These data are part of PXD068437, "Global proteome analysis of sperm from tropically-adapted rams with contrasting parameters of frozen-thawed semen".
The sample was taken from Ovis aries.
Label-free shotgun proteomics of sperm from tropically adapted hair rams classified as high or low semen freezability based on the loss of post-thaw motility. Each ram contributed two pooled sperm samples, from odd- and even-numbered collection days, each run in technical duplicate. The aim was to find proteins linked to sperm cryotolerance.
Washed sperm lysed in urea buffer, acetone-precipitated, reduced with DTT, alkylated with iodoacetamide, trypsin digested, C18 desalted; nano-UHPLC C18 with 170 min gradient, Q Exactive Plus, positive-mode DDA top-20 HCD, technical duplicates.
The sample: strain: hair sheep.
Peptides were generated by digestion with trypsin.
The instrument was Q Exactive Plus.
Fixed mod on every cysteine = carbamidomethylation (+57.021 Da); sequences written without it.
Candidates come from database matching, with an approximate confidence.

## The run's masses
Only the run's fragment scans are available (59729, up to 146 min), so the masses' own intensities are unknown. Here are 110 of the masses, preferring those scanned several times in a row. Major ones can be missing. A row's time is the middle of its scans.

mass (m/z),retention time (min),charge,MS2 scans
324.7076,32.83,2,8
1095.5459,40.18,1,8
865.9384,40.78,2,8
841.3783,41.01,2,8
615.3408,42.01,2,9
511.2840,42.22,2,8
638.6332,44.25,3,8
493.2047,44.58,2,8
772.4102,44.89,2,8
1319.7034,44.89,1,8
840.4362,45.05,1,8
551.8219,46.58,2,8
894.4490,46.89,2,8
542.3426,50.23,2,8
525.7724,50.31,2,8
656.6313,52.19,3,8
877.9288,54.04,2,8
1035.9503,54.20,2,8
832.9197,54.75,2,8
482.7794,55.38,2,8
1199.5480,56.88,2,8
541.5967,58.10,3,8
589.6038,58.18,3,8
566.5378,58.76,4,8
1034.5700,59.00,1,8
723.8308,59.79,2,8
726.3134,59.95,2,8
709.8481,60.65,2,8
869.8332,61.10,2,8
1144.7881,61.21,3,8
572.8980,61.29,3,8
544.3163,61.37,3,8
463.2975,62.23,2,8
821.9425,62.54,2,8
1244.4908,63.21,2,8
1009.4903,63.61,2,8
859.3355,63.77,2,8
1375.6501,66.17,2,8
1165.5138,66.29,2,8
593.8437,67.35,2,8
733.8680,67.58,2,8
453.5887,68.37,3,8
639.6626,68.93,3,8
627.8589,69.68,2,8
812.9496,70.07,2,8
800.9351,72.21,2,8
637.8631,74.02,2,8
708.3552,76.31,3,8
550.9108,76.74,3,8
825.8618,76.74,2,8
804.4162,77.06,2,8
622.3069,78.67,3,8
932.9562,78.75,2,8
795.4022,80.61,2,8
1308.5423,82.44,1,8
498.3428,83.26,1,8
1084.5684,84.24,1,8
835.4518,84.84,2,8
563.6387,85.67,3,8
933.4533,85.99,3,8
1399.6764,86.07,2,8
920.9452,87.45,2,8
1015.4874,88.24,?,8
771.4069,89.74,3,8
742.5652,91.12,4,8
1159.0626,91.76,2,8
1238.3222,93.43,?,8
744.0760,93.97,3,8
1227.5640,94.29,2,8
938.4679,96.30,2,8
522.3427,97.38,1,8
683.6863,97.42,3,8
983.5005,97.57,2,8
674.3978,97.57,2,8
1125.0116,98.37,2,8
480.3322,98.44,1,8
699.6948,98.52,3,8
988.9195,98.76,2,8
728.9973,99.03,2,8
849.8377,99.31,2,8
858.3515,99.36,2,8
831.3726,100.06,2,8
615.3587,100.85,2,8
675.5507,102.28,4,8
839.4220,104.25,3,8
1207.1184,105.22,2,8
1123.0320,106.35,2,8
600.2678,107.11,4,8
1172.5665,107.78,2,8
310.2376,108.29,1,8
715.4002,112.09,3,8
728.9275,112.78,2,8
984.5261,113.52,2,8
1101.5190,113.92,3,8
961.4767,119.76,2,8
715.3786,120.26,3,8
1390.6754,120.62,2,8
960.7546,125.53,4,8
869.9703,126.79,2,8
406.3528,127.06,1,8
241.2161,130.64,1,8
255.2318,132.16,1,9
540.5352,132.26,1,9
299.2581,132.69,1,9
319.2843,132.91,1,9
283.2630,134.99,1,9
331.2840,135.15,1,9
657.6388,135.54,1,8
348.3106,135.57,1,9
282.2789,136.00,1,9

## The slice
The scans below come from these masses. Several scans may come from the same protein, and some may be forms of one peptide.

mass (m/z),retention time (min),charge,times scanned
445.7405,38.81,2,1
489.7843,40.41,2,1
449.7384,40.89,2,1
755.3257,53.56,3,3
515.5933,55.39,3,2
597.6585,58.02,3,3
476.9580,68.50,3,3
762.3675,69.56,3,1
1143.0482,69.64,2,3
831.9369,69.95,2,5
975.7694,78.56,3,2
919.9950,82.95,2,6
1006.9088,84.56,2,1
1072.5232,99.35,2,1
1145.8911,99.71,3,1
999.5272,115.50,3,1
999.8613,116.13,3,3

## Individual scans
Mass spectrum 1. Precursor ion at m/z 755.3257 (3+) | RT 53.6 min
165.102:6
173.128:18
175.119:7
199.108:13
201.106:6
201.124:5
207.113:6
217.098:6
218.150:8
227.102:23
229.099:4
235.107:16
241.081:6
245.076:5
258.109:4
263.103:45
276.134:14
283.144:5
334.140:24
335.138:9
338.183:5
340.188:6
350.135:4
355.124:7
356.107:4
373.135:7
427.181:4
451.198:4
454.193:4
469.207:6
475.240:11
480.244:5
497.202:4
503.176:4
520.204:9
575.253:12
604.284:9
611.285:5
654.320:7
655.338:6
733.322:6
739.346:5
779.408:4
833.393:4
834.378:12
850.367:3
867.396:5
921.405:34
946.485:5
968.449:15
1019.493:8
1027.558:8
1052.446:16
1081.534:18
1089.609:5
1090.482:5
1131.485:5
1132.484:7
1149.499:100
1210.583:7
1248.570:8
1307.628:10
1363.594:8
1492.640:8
Peak identities:
y1	175.119
internal-PM-CO	201.106
internal-PM	229.099
a2	235.107
internal-ED	245.076
internal-QE	258.109
b2	263.103
internal-FQ	276.134
b3	334.140
y2	338.183
internal-DAY	350.135
internal-QED-H2O	355.124
internal-QED	373.135
a4	469.207
y3	475.240
b4	497.202
internal-FQED	520.204
y9^2	575.253
y4	604.284
y5	733.322
y6	834.378
y7	921.405
y8	1052.446
y9-H2O	1131.485
p^2	1132.484
y9	1149.499
y10	1248.570
y11	1363.594
y12	1492.640
Best match: FDAYFQEDVPMSTEEHYR 99%

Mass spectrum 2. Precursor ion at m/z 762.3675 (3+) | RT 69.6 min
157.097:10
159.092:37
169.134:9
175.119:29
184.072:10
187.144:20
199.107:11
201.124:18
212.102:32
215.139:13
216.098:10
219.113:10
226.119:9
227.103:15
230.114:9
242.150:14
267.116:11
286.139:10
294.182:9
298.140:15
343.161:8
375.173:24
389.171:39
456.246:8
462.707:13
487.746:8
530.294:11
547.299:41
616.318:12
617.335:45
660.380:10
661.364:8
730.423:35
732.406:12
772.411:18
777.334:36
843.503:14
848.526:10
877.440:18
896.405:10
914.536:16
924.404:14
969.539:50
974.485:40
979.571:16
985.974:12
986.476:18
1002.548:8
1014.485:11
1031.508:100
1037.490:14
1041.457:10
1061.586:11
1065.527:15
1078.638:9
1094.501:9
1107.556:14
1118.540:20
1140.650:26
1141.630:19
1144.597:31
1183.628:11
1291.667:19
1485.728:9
Peak identities:
y1	175.119
a2	267.116
y4	530.294
y5	617.335
y6	730.423
y7	843.503
y8	914.536
y10	1140.650
Best match: YMESNAAQYSPEALLSIQNR 90%

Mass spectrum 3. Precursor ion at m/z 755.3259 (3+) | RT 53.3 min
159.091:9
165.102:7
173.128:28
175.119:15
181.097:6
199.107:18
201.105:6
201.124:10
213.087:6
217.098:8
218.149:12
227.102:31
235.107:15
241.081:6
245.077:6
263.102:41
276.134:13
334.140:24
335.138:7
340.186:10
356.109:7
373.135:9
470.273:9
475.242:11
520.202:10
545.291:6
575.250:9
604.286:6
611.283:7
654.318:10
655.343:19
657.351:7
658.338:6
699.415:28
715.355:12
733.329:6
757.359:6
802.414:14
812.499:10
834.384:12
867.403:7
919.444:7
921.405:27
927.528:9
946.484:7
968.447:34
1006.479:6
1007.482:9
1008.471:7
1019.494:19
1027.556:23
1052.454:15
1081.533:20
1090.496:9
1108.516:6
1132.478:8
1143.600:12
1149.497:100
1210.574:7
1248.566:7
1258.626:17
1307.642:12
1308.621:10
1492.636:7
The same precursor as scan 1 and at about the same time. Shared peaks include scan 1's y5, y6, y7, y8, y9, y9^2, y10 and y12.
Peak identities:
y1	175.119
a2	235.107
b2	263.102
b3	334.140
internal-QED	373.135
y3	475.242
internal-FQED	520.202
y9^2	575.250
y4	604.286
y5	733.329
y6	834.384
y7	921.405
y8	1052.454
y9-NH3	1132.478
y9	1149.497
y10	1248.566
y12	1492.636
Best match: FDAYFQEDVPMSTEEHYR 99%

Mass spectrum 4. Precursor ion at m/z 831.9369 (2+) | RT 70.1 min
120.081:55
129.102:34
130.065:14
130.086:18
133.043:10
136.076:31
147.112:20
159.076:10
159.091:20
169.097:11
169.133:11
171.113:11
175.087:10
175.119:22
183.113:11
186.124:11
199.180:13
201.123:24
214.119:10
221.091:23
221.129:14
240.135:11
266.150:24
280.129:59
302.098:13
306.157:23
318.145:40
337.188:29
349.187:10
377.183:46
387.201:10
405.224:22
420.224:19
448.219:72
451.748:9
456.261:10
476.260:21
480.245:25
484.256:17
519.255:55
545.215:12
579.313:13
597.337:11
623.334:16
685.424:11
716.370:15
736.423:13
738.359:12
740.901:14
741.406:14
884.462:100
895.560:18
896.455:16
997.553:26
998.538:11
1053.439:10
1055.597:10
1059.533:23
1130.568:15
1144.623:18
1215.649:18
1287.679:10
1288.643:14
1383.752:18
Peak identities:
Imm-F	120.081
y1-H2O	129.102
y1-NH3	130.086
y1	147.112
internal-AP	169.097
internal-VA	171.113
internal-PAA	240.135
internal-APP	266.150
b3	280.129
internal-PAH	306.157
internal-APPA	337.188
a4	349.187
b4	377.183
internal-PAAF	387.201
internal-PAHV	405.224
a5	420.224
b5	448.219
internal-PAHVA	476.260
y4	480.245
internal-PPAAF	484.256
b6	519.255
y5	579.313
internal-PPAAFI	597.337
internal-PAHVAF	623.334
y6	716.370
y14^2	740.901
y14^2 isotope	741.406
y8	884.462
y9	997.553
y10	1144.623
y11	1215.649
y13	1383.752
Best match: (-17.03)-QAPPAAFIPAHVAFDK 99%

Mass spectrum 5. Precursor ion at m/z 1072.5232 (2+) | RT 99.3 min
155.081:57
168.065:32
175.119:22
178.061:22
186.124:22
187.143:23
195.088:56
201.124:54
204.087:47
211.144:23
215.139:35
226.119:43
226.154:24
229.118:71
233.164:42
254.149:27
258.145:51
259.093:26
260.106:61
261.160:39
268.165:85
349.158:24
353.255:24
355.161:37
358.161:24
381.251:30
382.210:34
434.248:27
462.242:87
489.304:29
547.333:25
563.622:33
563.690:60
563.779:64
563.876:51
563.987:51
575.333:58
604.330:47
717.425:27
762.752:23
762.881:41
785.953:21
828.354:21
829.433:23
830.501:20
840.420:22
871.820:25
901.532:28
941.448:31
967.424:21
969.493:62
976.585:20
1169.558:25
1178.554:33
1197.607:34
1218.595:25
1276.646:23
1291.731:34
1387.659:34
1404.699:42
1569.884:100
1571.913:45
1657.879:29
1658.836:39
Peak identities:
a2	201.124
b2	229.118
internal-PGV	254.149
y2-NH3	258.145
b3	358.161
internal-PGVQ	382.210
y4	489.304
y5	604.330
y6	717.425
y15^2	829.433
y7	830.501
y8	901.532
y11	1276.646
y12-NH3	1387.659
y12	1404.699
y15	1657.879
Best match: VEEEPGVQDMEALIDTIQK 99%

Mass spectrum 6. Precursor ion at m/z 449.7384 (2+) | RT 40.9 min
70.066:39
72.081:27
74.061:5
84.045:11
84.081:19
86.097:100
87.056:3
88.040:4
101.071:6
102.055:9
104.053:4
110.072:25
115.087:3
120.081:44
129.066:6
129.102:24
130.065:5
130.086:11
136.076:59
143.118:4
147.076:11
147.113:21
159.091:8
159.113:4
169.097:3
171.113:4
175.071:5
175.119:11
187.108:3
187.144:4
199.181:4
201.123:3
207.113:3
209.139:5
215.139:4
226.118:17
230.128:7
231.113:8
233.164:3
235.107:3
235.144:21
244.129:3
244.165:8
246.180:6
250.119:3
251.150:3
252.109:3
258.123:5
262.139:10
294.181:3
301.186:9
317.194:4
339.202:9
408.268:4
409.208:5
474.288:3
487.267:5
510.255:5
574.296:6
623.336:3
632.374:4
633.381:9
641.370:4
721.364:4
Peak identities:
Imm-T	74.061
Imm-Q-NH3	84.045
Imm-K-NH3	84.081
Imm-L/I	86.097
Imm-D	88.040
a1	101.071
Imm-F	120.081
y1-H2O	129.102
y1-NH3	130.086
y1	147.113
y2-H2O	244.129
b2-H2O	258.123
y2	262.139
y3	409.208
y4	510.255
y5	623.336
Best match: QFLTFDK 99%

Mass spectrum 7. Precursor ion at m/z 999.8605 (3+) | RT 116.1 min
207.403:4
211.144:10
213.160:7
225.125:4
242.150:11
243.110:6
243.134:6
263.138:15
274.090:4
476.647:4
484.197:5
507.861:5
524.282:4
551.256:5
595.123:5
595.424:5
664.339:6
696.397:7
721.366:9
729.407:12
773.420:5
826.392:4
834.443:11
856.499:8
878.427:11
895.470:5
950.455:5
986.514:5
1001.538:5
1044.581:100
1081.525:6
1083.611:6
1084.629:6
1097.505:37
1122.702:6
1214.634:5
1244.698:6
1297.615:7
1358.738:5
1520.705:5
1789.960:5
Peak identities:
b2-NH3	225.125
b2	242.150
b6	696.397
y6	721.366
y7	834.443
y9	1044.581
y11	1244.698
y12	1358.738
Best match: LQVNQLSQADLDELANSIPILTYGQPR at M+1 85%

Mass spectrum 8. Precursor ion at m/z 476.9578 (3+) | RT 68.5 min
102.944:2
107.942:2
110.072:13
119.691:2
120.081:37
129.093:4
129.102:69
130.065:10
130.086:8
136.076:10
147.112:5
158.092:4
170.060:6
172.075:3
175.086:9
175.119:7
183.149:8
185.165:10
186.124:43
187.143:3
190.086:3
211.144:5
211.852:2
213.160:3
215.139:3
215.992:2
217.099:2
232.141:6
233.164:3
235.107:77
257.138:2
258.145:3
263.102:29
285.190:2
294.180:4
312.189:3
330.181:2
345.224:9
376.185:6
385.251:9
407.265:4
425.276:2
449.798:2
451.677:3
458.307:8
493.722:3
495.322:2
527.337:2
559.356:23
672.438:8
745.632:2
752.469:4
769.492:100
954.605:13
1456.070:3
Peak identities:
Imm-F	120.081
y1-NH3	158.092
y1	175.119
internal-PL-CO	183.149
internal-IV-CO	185.165
internal-GK	186.124
internal-LT-CO	187.143
internal-PL	211.144
internal-IV	213.160
internal-LT	215.139
y2	232.141
a2	235.107
b2	263.102
internal-VGK	285.190
internal-PLT-H2O	294.180
internal-PLT	312.189
y3	345.224
b3	376.185
y7^2	385.251
internal-PLTI	425.276
y4	458.307
y10^2	527.337
y5	559.356
y6	672.438
y7-NH3	752.469
y7	769.492
y9	954.605
Best match: DFIVGKPLTILGR 99%

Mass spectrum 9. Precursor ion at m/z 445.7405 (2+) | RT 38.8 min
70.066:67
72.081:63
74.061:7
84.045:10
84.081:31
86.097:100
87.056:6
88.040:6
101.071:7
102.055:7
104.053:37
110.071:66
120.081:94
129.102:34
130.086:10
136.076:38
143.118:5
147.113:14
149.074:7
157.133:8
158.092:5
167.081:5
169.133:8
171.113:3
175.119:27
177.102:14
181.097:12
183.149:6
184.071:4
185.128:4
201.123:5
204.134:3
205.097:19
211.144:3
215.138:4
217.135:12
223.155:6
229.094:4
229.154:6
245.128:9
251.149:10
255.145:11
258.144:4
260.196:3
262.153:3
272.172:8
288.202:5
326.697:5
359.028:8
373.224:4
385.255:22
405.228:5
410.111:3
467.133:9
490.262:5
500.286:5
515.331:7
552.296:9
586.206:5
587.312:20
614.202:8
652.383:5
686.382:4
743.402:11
Peak identities:
Imm-P	70.066
Imm-V	72.081
Imm-L/I	86.097
Imm-D	88.040
Imm-F	120.081
y1-NH3	158.092
y1	175.119
a2	177.102
internal-LP-CO	183.149
b2	205.097
internal-LP	211.144
y2-NH3	255.145
y2	272.172
y3	385.255
y4	500.286
y5	587.312
y6	686.382
y7	743.402
Best match: FGVSDLPR 99%

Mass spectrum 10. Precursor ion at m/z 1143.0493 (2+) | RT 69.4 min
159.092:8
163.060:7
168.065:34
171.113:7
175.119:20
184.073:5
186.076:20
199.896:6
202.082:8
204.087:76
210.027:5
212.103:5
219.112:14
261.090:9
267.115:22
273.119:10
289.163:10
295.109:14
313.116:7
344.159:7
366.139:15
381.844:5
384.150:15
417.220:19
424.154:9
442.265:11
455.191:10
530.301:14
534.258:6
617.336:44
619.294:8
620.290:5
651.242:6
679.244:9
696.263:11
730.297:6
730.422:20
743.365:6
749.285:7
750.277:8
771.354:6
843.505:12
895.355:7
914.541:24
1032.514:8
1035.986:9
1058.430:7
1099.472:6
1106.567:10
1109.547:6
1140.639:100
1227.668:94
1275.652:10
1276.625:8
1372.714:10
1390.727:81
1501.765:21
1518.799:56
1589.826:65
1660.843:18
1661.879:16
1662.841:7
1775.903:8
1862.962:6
Same neutral mass as scan 2, in a different charge state and at about the same time. The peaks in common include that scan's y1, y4, y5, y6, y7, y8 and y10.
Peak identities:
y1	175.119
internal-SN-H2O	184.073
internal-SN	202.082
internal-ME	261.090
a2	267.115
internal-SNA	273.119
y2	289.163
b2	295.109
y3	417.220
b3	424.154
internal-LSIQ	442.265
y4	530.301
y5	617.336
b6-NH3	679.244
b6	696.263
y6	730.422
b7-H2O	749.285
b7-NH3	750.277
y7	843.505
b8	895.355
y8	914.541
b9	1058.430
y10	1140.639
y11	1227.668
y12-H2O	1372.714
y12	1390.727
y13-NH3	1501.765
y13	1518.799
y14	1589.826
y15	1660.843
Best match: YMESNAAQYSPEALLSIQNR 99%

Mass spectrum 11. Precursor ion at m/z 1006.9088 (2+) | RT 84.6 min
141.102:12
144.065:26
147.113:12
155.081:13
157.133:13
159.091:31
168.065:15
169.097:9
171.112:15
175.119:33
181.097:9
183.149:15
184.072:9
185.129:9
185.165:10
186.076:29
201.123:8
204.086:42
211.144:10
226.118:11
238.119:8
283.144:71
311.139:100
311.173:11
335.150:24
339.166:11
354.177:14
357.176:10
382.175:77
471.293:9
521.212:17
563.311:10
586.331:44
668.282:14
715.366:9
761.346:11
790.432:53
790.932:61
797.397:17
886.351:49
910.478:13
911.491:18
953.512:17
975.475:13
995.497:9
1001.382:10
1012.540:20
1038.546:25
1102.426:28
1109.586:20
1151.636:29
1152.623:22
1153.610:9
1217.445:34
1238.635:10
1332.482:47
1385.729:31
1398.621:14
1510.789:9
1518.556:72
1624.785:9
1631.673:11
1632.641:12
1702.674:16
Peak identities:
internal-AI-CO	157.133
Imm-W	159.091
y1	175.119
internal-AI	185.129
a2	283.144
b2	311.139
y2	335.150
a3	354.177
b3	382.175
y4	521.212
y5	668.282
y7	886.351
y8	1001.382
y9	1102.426
y10	1217.445
y11	1332.482
y12	1518.556
y14	1702.674
Best match: FYAIWDDTDSMFGECR 99%

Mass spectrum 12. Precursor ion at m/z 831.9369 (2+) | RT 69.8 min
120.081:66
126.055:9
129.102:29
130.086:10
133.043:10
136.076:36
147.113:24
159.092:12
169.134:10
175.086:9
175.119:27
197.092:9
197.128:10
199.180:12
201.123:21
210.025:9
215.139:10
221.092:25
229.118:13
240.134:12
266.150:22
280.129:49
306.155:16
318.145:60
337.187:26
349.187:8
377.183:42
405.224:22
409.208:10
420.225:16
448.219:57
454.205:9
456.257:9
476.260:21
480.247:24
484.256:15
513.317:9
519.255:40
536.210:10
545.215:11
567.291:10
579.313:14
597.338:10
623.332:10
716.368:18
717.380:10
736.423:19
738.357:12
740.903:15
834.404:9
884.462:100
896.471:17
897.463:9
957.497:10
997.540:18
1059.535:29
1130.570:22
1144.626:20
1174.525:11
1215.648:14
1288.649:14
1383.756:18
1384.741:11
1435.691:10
The same precursor as scan 4 and at about the same time. The peaks in common include that scan's y5, y6, y8, y9, y10, y11, y13 and y14^2.
Peak identities:
Imm-F	120.081
y1-H2O	129.102
y1-NH3	130.086
y1	147.113
internal-PAA	240.134
internal-APP	266.150
b3	280.129
internal-PAH	306.155
internal-APPA	337.187
a4	349.187
b4	377.183
internal-PAHV	405.224
y3	409.208
a5	420.225
b5	448.219
internal-PAHVA	476.260
y4	480.247
internal-PPAAF	484.256
b6	519.255
y5	579.313
internal-PPAAFI	597.338
internal-PAHVAF	623.332
y6	716.368
y14^2	740.903
y8	884.462
y9	997.540
y10	1144.626
y11	1215.648
y13	1383.756
Best match: (-17.03)-QAPPAAFIPAHVAFDK 99%

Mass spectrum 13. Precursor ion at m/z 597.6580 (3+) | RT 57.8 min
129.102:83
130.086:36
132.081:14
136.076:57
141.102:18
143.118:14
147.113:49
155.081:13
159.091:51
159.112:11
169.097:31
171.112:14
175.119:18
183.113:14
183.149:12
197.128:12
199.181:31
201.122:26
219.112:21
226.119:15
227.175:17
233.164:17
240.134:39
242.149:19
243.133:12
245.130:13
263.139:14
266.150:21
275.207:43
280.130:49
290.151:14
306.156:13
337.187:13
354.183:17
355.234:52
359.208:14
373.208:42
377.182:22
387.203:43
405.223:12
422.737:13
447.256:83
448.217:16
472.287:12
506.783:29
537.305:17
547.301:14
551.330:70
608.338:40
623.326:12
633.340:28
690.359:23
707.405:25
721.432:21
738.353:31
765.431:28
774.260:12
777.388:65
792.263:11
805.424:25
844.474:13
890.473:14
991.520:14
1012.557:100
Relative to scan 4, this peptide measures about 128.09 Da heavier. Recurring here: that scan's b3, b4, b5 and y1. Moved by the same mass: scan 4's y4 to 608.338 (y5 here), y5 to 707.405 (y6 here), y6 to 844.474 (y7 here), y8 to 1012.557 (y9 here).
Peak identities:
y1-H2O	129.102
y1-NH3	130.086
y1	147.113
a2	155.081
internal-PAA	240.134
internal-APP	266.150
y2	275.207
b3	280.130
internal-AAF	290.151
internal-PAH	306.156
internal-APPA	337.187
y3-NH3	373.208
b4	377.182
internal-PAAF	387.203
internal-PAHV	405.223
y7^2	422.737
b5	448.217
y9^2	506.783
y4	537.305
y5	608.338
internal-PAHVAF	623.326
y6	707.405
y7	844.474
y9	1012.557
Best match: (-17.03)-QAPPAAFIPAHVAFDKK 99%

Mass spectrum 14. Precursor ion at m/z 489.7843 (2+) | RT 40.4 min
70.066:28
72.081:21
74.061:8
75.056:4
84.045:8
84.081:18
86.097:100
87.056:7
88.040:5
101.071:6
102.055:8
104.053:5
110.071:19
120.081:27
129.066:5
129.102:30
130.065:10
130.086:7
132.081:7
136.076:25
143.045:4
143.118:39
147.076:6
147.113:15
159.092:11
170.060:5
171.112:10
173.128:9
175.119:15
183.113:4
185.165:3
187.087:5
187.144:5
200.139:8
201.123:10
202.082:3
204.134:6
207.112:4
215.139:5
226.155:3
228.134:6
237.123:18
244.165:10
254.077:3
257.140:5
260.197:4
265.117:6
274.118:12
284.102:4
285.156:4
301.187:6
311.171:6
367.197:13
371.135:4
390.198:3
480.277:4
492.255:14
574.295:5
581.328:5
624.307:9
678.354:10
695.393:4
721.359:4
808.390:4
Peak identities:
Imm-T	74.061
Imm-K-NH3	84.081
Imm-L/I	86.097
Imm-N	87.056
y1-H2O	129.102
y1-NH3	130.086
Imm-Y	136.076
a2	143.118
y1	147.113
b2	171.112
y2	204.134
b3	285.156
y3	367.197
y4	480.277
y5	581.328
Best match: GINITIYGK 99%

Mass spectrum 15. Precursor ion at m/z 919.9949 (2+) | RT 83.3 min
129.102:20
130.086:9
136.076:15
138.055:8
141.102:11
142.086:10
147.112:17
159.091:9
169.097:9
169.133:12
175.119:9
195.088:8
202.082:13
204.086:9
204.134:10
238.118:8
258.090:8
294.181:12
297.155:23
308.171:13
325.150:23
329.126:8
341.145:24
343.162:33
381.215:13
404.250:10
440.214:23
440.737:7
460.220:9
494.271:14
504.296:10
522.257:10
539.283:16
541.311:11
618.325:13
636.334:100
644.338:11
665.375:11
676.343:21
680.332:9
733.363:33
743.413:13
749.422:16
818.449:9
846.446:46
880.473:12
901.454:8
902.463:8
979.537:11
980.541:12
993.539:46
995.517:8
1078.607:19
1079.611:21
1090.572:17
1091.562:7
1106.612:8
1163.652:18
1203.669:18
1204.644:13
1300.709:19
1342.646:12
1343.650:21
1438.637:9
Peak identities:
y1-H2O	129.102
y1-NH3	130.086
b1	142.086
y1	147.112
internal-HG	195.088
internal-SN	202.082
y2	294.181
internal-HGL	308.171
b3-H2O	325.150
b3	343.162
y3	381.215
b4	440.214
internal-PVHGL	504.296
b5-NH3	522.257
b5	539.283
y6-H2O	618.325
y6	636.334
b6	676.343
b7	733.363
y7	749.422
a8	818.449
b8	846.446
y9	993.539
b10	1090.572
y10	1106.612
y11	1163.652
b11	1203.669
b12	1300.709
Best match: (+42.01)-VSNPVHGLPFLPGTSFK 99%

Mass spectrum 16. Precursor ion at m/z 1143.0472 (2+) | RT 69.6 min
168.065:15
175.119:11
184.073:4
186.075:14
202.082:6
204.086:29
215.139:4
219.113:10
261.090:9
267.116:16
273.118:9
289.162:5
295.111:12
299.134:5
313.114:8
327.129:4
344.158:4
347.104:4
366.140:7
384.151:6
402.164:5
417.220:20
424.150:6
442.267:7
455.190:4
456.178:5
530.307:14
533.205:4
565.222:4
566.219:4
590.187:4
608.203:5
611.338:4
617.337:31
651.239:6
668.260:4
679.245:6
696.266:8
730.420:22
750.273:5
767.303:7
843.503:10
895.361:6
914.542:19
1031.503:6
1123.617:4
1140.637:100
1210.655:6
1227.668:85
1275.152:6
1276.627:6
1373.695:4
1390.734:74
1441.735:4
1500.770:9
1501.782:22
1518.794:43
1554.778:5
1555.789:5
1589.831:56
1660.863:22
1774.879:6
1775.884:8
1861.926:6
Same neutral mass as scan 2, in a different charge state and at about the same time. Recurring here: that scan's y1, y4, y5, y6, y7, y8 and y10.
Peak identities:
y1	175.119
internal-SN-H2O	184.073
internal-SN	202.082
internal-ME	261.090
a2	267.116
internal-SNA	273.118
y2	289.162
b2	295.111
internal-SNAA	344.158
internal-ESNA	402.164
y3	417.220
b3	424.150
internal-LSIQ	442.267
y4	530.307
b5-NH3	608.203
internal-PEALLS	611.338
y5	617.337
b6-NH3	679.245
b6	696.266
y6	730.420
b7-NH3	750.273
b7	767.303
y7	843.503
b8	895.361
y8	914.542
y10-NH3	1123.617
y10	1140.637
y11	1227.668
y12-NH3	1373.695
y12	1390.734
y13-H2O	1500.770
y13	1518.794
y14	1589.831
y15	1660.863
y17	1861.926
Best match: YMESNAAQYSPEALLSIQNR 99%

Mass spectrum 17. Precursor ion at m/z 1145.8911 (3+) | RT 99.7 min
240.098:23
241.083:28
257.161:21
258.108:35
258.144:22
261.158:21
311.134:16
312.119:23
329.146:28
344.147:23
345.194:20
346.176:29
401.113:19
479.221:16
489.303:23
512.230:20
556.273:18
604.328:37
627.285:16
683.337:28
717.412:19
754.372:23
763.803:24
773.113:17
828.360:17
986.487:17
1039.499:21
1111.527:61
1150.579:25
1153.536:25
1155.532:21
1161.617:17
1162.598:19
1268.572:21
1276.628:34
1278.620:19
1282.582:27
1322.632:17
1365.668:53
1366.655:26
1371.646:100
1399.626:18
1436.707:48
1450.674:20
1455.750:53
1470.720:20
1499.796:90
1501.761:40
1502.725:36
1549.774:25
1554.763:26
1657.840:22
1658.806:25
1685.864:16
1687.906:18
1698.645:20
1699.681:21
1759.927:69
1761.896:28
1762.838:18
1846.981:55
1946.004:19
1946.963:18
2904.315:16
Relative to scan 5, this peptide measures about 1291.62 Da heavier. Recurring here: scan 5's y4, y5, y6 and y11.
Peak identities:
b2-H2O	240.098
b2-NH3	241.083
y2-H2O	257.161
b2	258.108
y2-NH3	258.144
b3-H2O	311.134
b3-NH3	312.119
b3	329.146
b5-H2O	479.221
y4	489.303
y5	604.328
y6	717.412
y20^2	1150.579
y10	1161.617
y11	1276.628
b14-H2O	1502.725
y15	1657.840
Best match: QEAPAPELDGQRVEEEPGVQDMEALIDTIQK 90%

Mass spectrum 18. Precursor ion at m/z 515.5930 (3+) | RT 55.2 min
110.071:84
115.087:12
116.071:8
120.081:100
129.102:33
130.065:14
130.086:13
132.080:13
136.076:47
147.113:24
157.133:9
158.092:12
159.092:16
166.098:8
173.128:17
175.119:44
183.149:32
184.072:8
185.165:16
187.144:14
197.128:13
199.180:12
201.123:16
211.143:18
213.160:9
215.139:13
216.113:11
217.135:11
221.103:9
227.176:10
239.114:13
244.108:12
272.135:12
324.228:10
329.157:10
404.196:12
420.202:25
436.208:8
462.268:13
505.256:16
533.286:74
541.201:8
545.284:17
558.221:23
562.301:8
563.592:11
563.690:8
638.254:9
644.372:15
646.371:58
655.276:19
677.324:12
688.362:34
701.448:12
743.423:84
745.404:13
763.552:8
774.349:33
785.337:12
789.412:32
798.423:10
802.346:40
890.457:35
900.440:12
Peak identities:
Imm-F	120.081
y1-NH3	158.092
y1	175.119
y2-NH3	272.135
internal-PLL	324.228
internal-DGR	329.157
y3	420.202
y4	533.286
b5-NH3	541.201
b5	558.221
b6-NH3	638.254
y5	646.371
b6	655.276
y6	743.423
a7	774.349
b7	802.346
Best match: NDGRDPFPLLMNR 99%

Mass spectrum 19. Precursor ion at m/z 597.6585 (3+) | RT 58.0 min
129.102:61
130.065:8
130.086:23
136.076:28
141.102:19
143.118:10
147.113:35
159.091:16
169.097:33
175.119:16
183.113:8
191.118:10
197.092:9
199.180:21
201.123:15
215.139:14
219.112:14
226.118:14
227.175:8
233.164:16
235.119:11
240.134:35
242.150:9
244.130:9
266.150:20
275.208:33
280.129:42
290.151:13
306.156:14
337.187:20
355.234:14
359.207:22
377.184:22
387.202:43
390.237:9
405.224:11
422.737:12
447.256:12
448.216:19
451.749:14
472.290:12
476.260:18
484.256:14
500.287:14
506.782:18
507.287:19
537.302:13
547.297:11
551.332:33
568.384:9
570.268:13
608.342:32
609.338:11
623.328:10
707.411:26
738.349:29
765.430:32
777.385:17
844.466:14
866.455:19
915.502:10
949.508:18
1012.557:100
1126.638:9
Same precursor as scan 13 and at about the same time. The peaks in common include that scan's y2, y4, y5, y6, y7, y7^2, y9 and y9^2.
Peak identities:
y1-H2O	129.102
y1-NH3	130.086
y1	147.113
internal-PAA	240.134
internal-APP	266.150
y2	275.208
b3	280.129
internal-AAF	290.151
internal-PAH	306.156
internal-APPA	337.187
b4	377.184
internal-PAAF	387.202
y3	390.237
internal-PAHV	405.224
y7^2	422.737
b5	448.216
internal-PAHVA	476.260
internal-PPAAF	484.256
internal-PAAFI	500.287
y9^2	506.782
y9^2 isotope	507.287
y4	537.302
y5	608.342
internal-PAHVAF	623.328
y6	707.411
y7	844.466
y8	915.502
y9	1012.557
Best match: (-17.03)-QAPPAAFIPAHVAFDKK 99%

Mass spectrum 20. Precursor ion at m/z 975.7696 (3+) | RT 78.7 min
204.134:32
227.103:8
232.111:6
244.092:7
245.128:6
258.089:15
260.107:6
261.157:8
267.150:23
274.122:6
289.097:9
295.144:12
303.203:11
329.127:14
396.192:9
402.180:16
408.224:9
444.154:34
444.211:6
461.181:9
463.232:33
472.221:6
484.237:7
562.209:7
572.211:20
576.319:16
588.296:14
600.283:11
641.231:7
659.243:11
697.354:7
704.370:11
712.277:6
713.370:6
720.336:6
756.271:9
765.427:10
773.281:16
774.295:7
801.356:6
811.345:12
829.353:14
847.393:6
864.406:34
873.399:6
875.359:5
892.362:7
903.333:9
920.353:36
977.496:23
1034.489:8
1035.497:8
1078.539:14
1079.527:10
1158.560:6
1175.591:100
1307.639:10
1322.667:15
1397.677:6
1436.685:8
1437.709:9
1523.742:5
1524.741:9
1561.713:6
Peak identities: none
Best match: unknown
Some peaks fit a peptide that may have been co-isolated: FFTSSCVPCADQSNFPTLCQLCVGK (3+), giving y2 204.134, b2 295.144, y3 303.203, b3 396.192, y4 463.232, y5 576.319, b7 829.353, y7 864.406, y8 977.496, y9 1078.539, y10 1175.591, y11 1322.667, y13 1523.742

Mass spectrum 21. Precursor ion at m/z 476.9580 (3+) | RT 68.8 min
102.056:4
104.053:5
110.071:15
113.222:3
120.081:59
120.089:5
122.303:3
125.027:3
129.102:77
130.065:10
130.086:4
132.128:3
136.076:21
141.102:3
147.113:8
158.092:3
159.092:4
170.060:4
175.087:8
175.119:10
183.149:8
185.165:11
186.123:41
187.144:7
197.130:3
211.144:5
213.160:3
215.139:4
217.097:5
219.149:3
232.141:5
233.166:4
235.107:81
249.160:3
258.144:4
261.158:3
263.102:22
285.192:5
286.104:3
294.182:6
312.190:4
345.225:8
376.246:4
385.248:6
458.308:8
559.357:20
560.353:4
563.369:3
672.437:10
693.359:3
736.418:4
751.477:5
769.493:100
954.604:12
The same precursor as scan 8 and at about the same time. Recurring here: that scan's y2, y3, y4, y5, y6, y7, y7^2 and y9.
Peak identities:
Imm-F	120.081
y1-NH3	158.092
y1	175.119
internal-PL-CO	183.149
internal-IV-CO	185.165
internal-GK	186.123
internal-LT-CO	187.144
internal-LT-H2O	197.130
internal-PL	211.144
internal-IV	213.160
internal-LT	215.139
y2	232.141
internal-FI-CO	233.166
a2	235.107
internal-FI	261.158
b2	263.102
internal-VGK	285.192
internal-PLT-H2O	294.182
internal-PLT	312.190
y3	345.225
y7-H2O^2	376.246
y7^2	385.248
y4	458.308
y5	559.357
y6	672.437
y7-H2O	751.477
y7	769.493
y9	954.604
Best match: DFIVGKPLTILGR 99%

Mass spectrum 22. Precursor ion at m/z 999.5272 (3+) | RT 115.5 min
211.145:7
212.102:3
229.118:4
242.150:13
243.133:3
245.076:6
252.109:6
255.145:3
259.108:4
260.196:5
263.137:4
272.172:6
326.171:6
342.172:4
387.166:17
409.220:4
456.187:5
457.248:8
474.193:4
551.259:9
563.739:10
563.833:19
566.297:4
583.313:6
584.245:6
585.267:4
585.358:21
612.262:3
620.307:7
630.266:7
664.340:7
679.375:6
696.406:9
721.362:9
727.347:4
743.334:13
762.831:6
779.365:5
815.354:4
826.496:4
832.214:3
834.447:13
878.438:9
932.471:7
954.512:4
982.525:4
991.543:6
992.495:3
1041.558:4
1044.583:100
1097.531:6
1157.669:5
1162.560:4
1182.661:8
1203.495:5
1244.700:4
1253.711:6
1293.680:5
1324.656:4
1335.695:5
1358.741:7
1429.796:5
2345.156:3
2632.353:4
Peak identities:
internal-IP	211.145
internal-DL	229.118
b2	242.150
internal-EL	243.133
internal-DE	245.076
y2-NH3	255.145
y2	272.172
y4	457.248
b5-NH3	566.297
b6-NH3	679.375
b6	696.406
y6	721.362
y7	834.447
b9	982.525
y9	1044.583
y10	1157.669
y11	1244.700
y12	1358.741
Best match: LQVNQLSQADLDELANSIPILTYGQPR 99%

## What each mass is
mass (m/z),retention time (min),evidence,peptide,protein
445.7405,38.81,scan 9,FGVSDLPR,EF-hand domain-containing protein 1 (A0A835ZYG9)
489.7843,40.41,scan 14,GINITIYGK,EF-hand domain-containing protein 1 (A0A835ZYG9)
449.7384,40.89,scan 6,QFLTFDK,EF-hand domain-containing protein 1 (A0A835ZYG9)
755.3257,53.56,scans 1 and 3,FDAYFQEDVPMSTEEHYR,EF-hand domain-containing protein 1 (A0A835ZYG9)
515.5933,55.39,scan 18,NDGRDPFPLLMNR,EF-hand domain-containing protein 1 (A0A835ZYG9)
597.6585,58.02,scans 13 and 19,(-17.03)-QAPPAAFIPAHVAFDKK,EF-hand domain-containing protein 1 (A0A835ZYG9)
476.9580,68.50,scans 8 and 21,DFIVGKPLTILGR,EF-hand domain-containing protein 1 (A0A835ZYG9)
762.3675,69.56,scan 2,YMESNAAQYSPEALLSIQNR,EF-hand domain-containing protein 1 (A0A835ZYG9)
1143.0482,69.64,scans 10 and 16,YMESNAAQYSPEALLSIQNR,EF-hand domain-containing protein 1 (A0A835ZYG9)
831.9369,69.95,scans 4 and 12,(-17.03)-QAPPAAFIPAHVAFDK,EF-hand domain-containing protein 1 (A0A835ZYG9)
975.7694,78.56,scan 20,unlabelled,-
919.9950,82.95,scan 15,(+42.01)-VSNPVHGLPFLPGTSFK,EF-hand domain-containing protein 1 (A0A835ZYG9)
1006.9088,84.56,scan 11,FYAIWDDTDSMFGECR,EF-hand domain-containing protein 1 (A0A835ZYG9)
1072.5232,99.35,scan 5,VEEEPGVQDMEALIDTIQK,EF-hand domain-containing protein 1 (A0A835ZYG9)
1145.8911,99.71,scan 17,QEAPAPELDGQRVEEEPGVQDMEALIDTIQK,EF-hand domain-containing protein 1 (A0A835ZYG9)
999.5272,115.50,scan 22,LQVNQLSQADLDELANSIPILTYGQPR,EF-hand domain-containing protein 1 (A0A835ZYG9)
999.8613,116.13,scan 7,LQVNQLSQADLDELANSIPILTYGQPR at M+1,EF-hand domain-containing protein 1 (A0A835ZYG9)

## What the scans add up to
- Scans 1, 2, 3, 4, 5, 6, 7, 8, 9, 10, 11, 12, 13, 14, 15, 16, 17, 18, 19, 21 and 22: 14 peptides of EF-hand domain-containing protein 1 (JEQ12_010439, A0A835ZYG9). These scans cover residues 58-74, 108-151, 155-172, 227-235, 290-296, 301-316, 338-350, 384-396, 415-422, 571-590 and 594-624 of its 696 residues.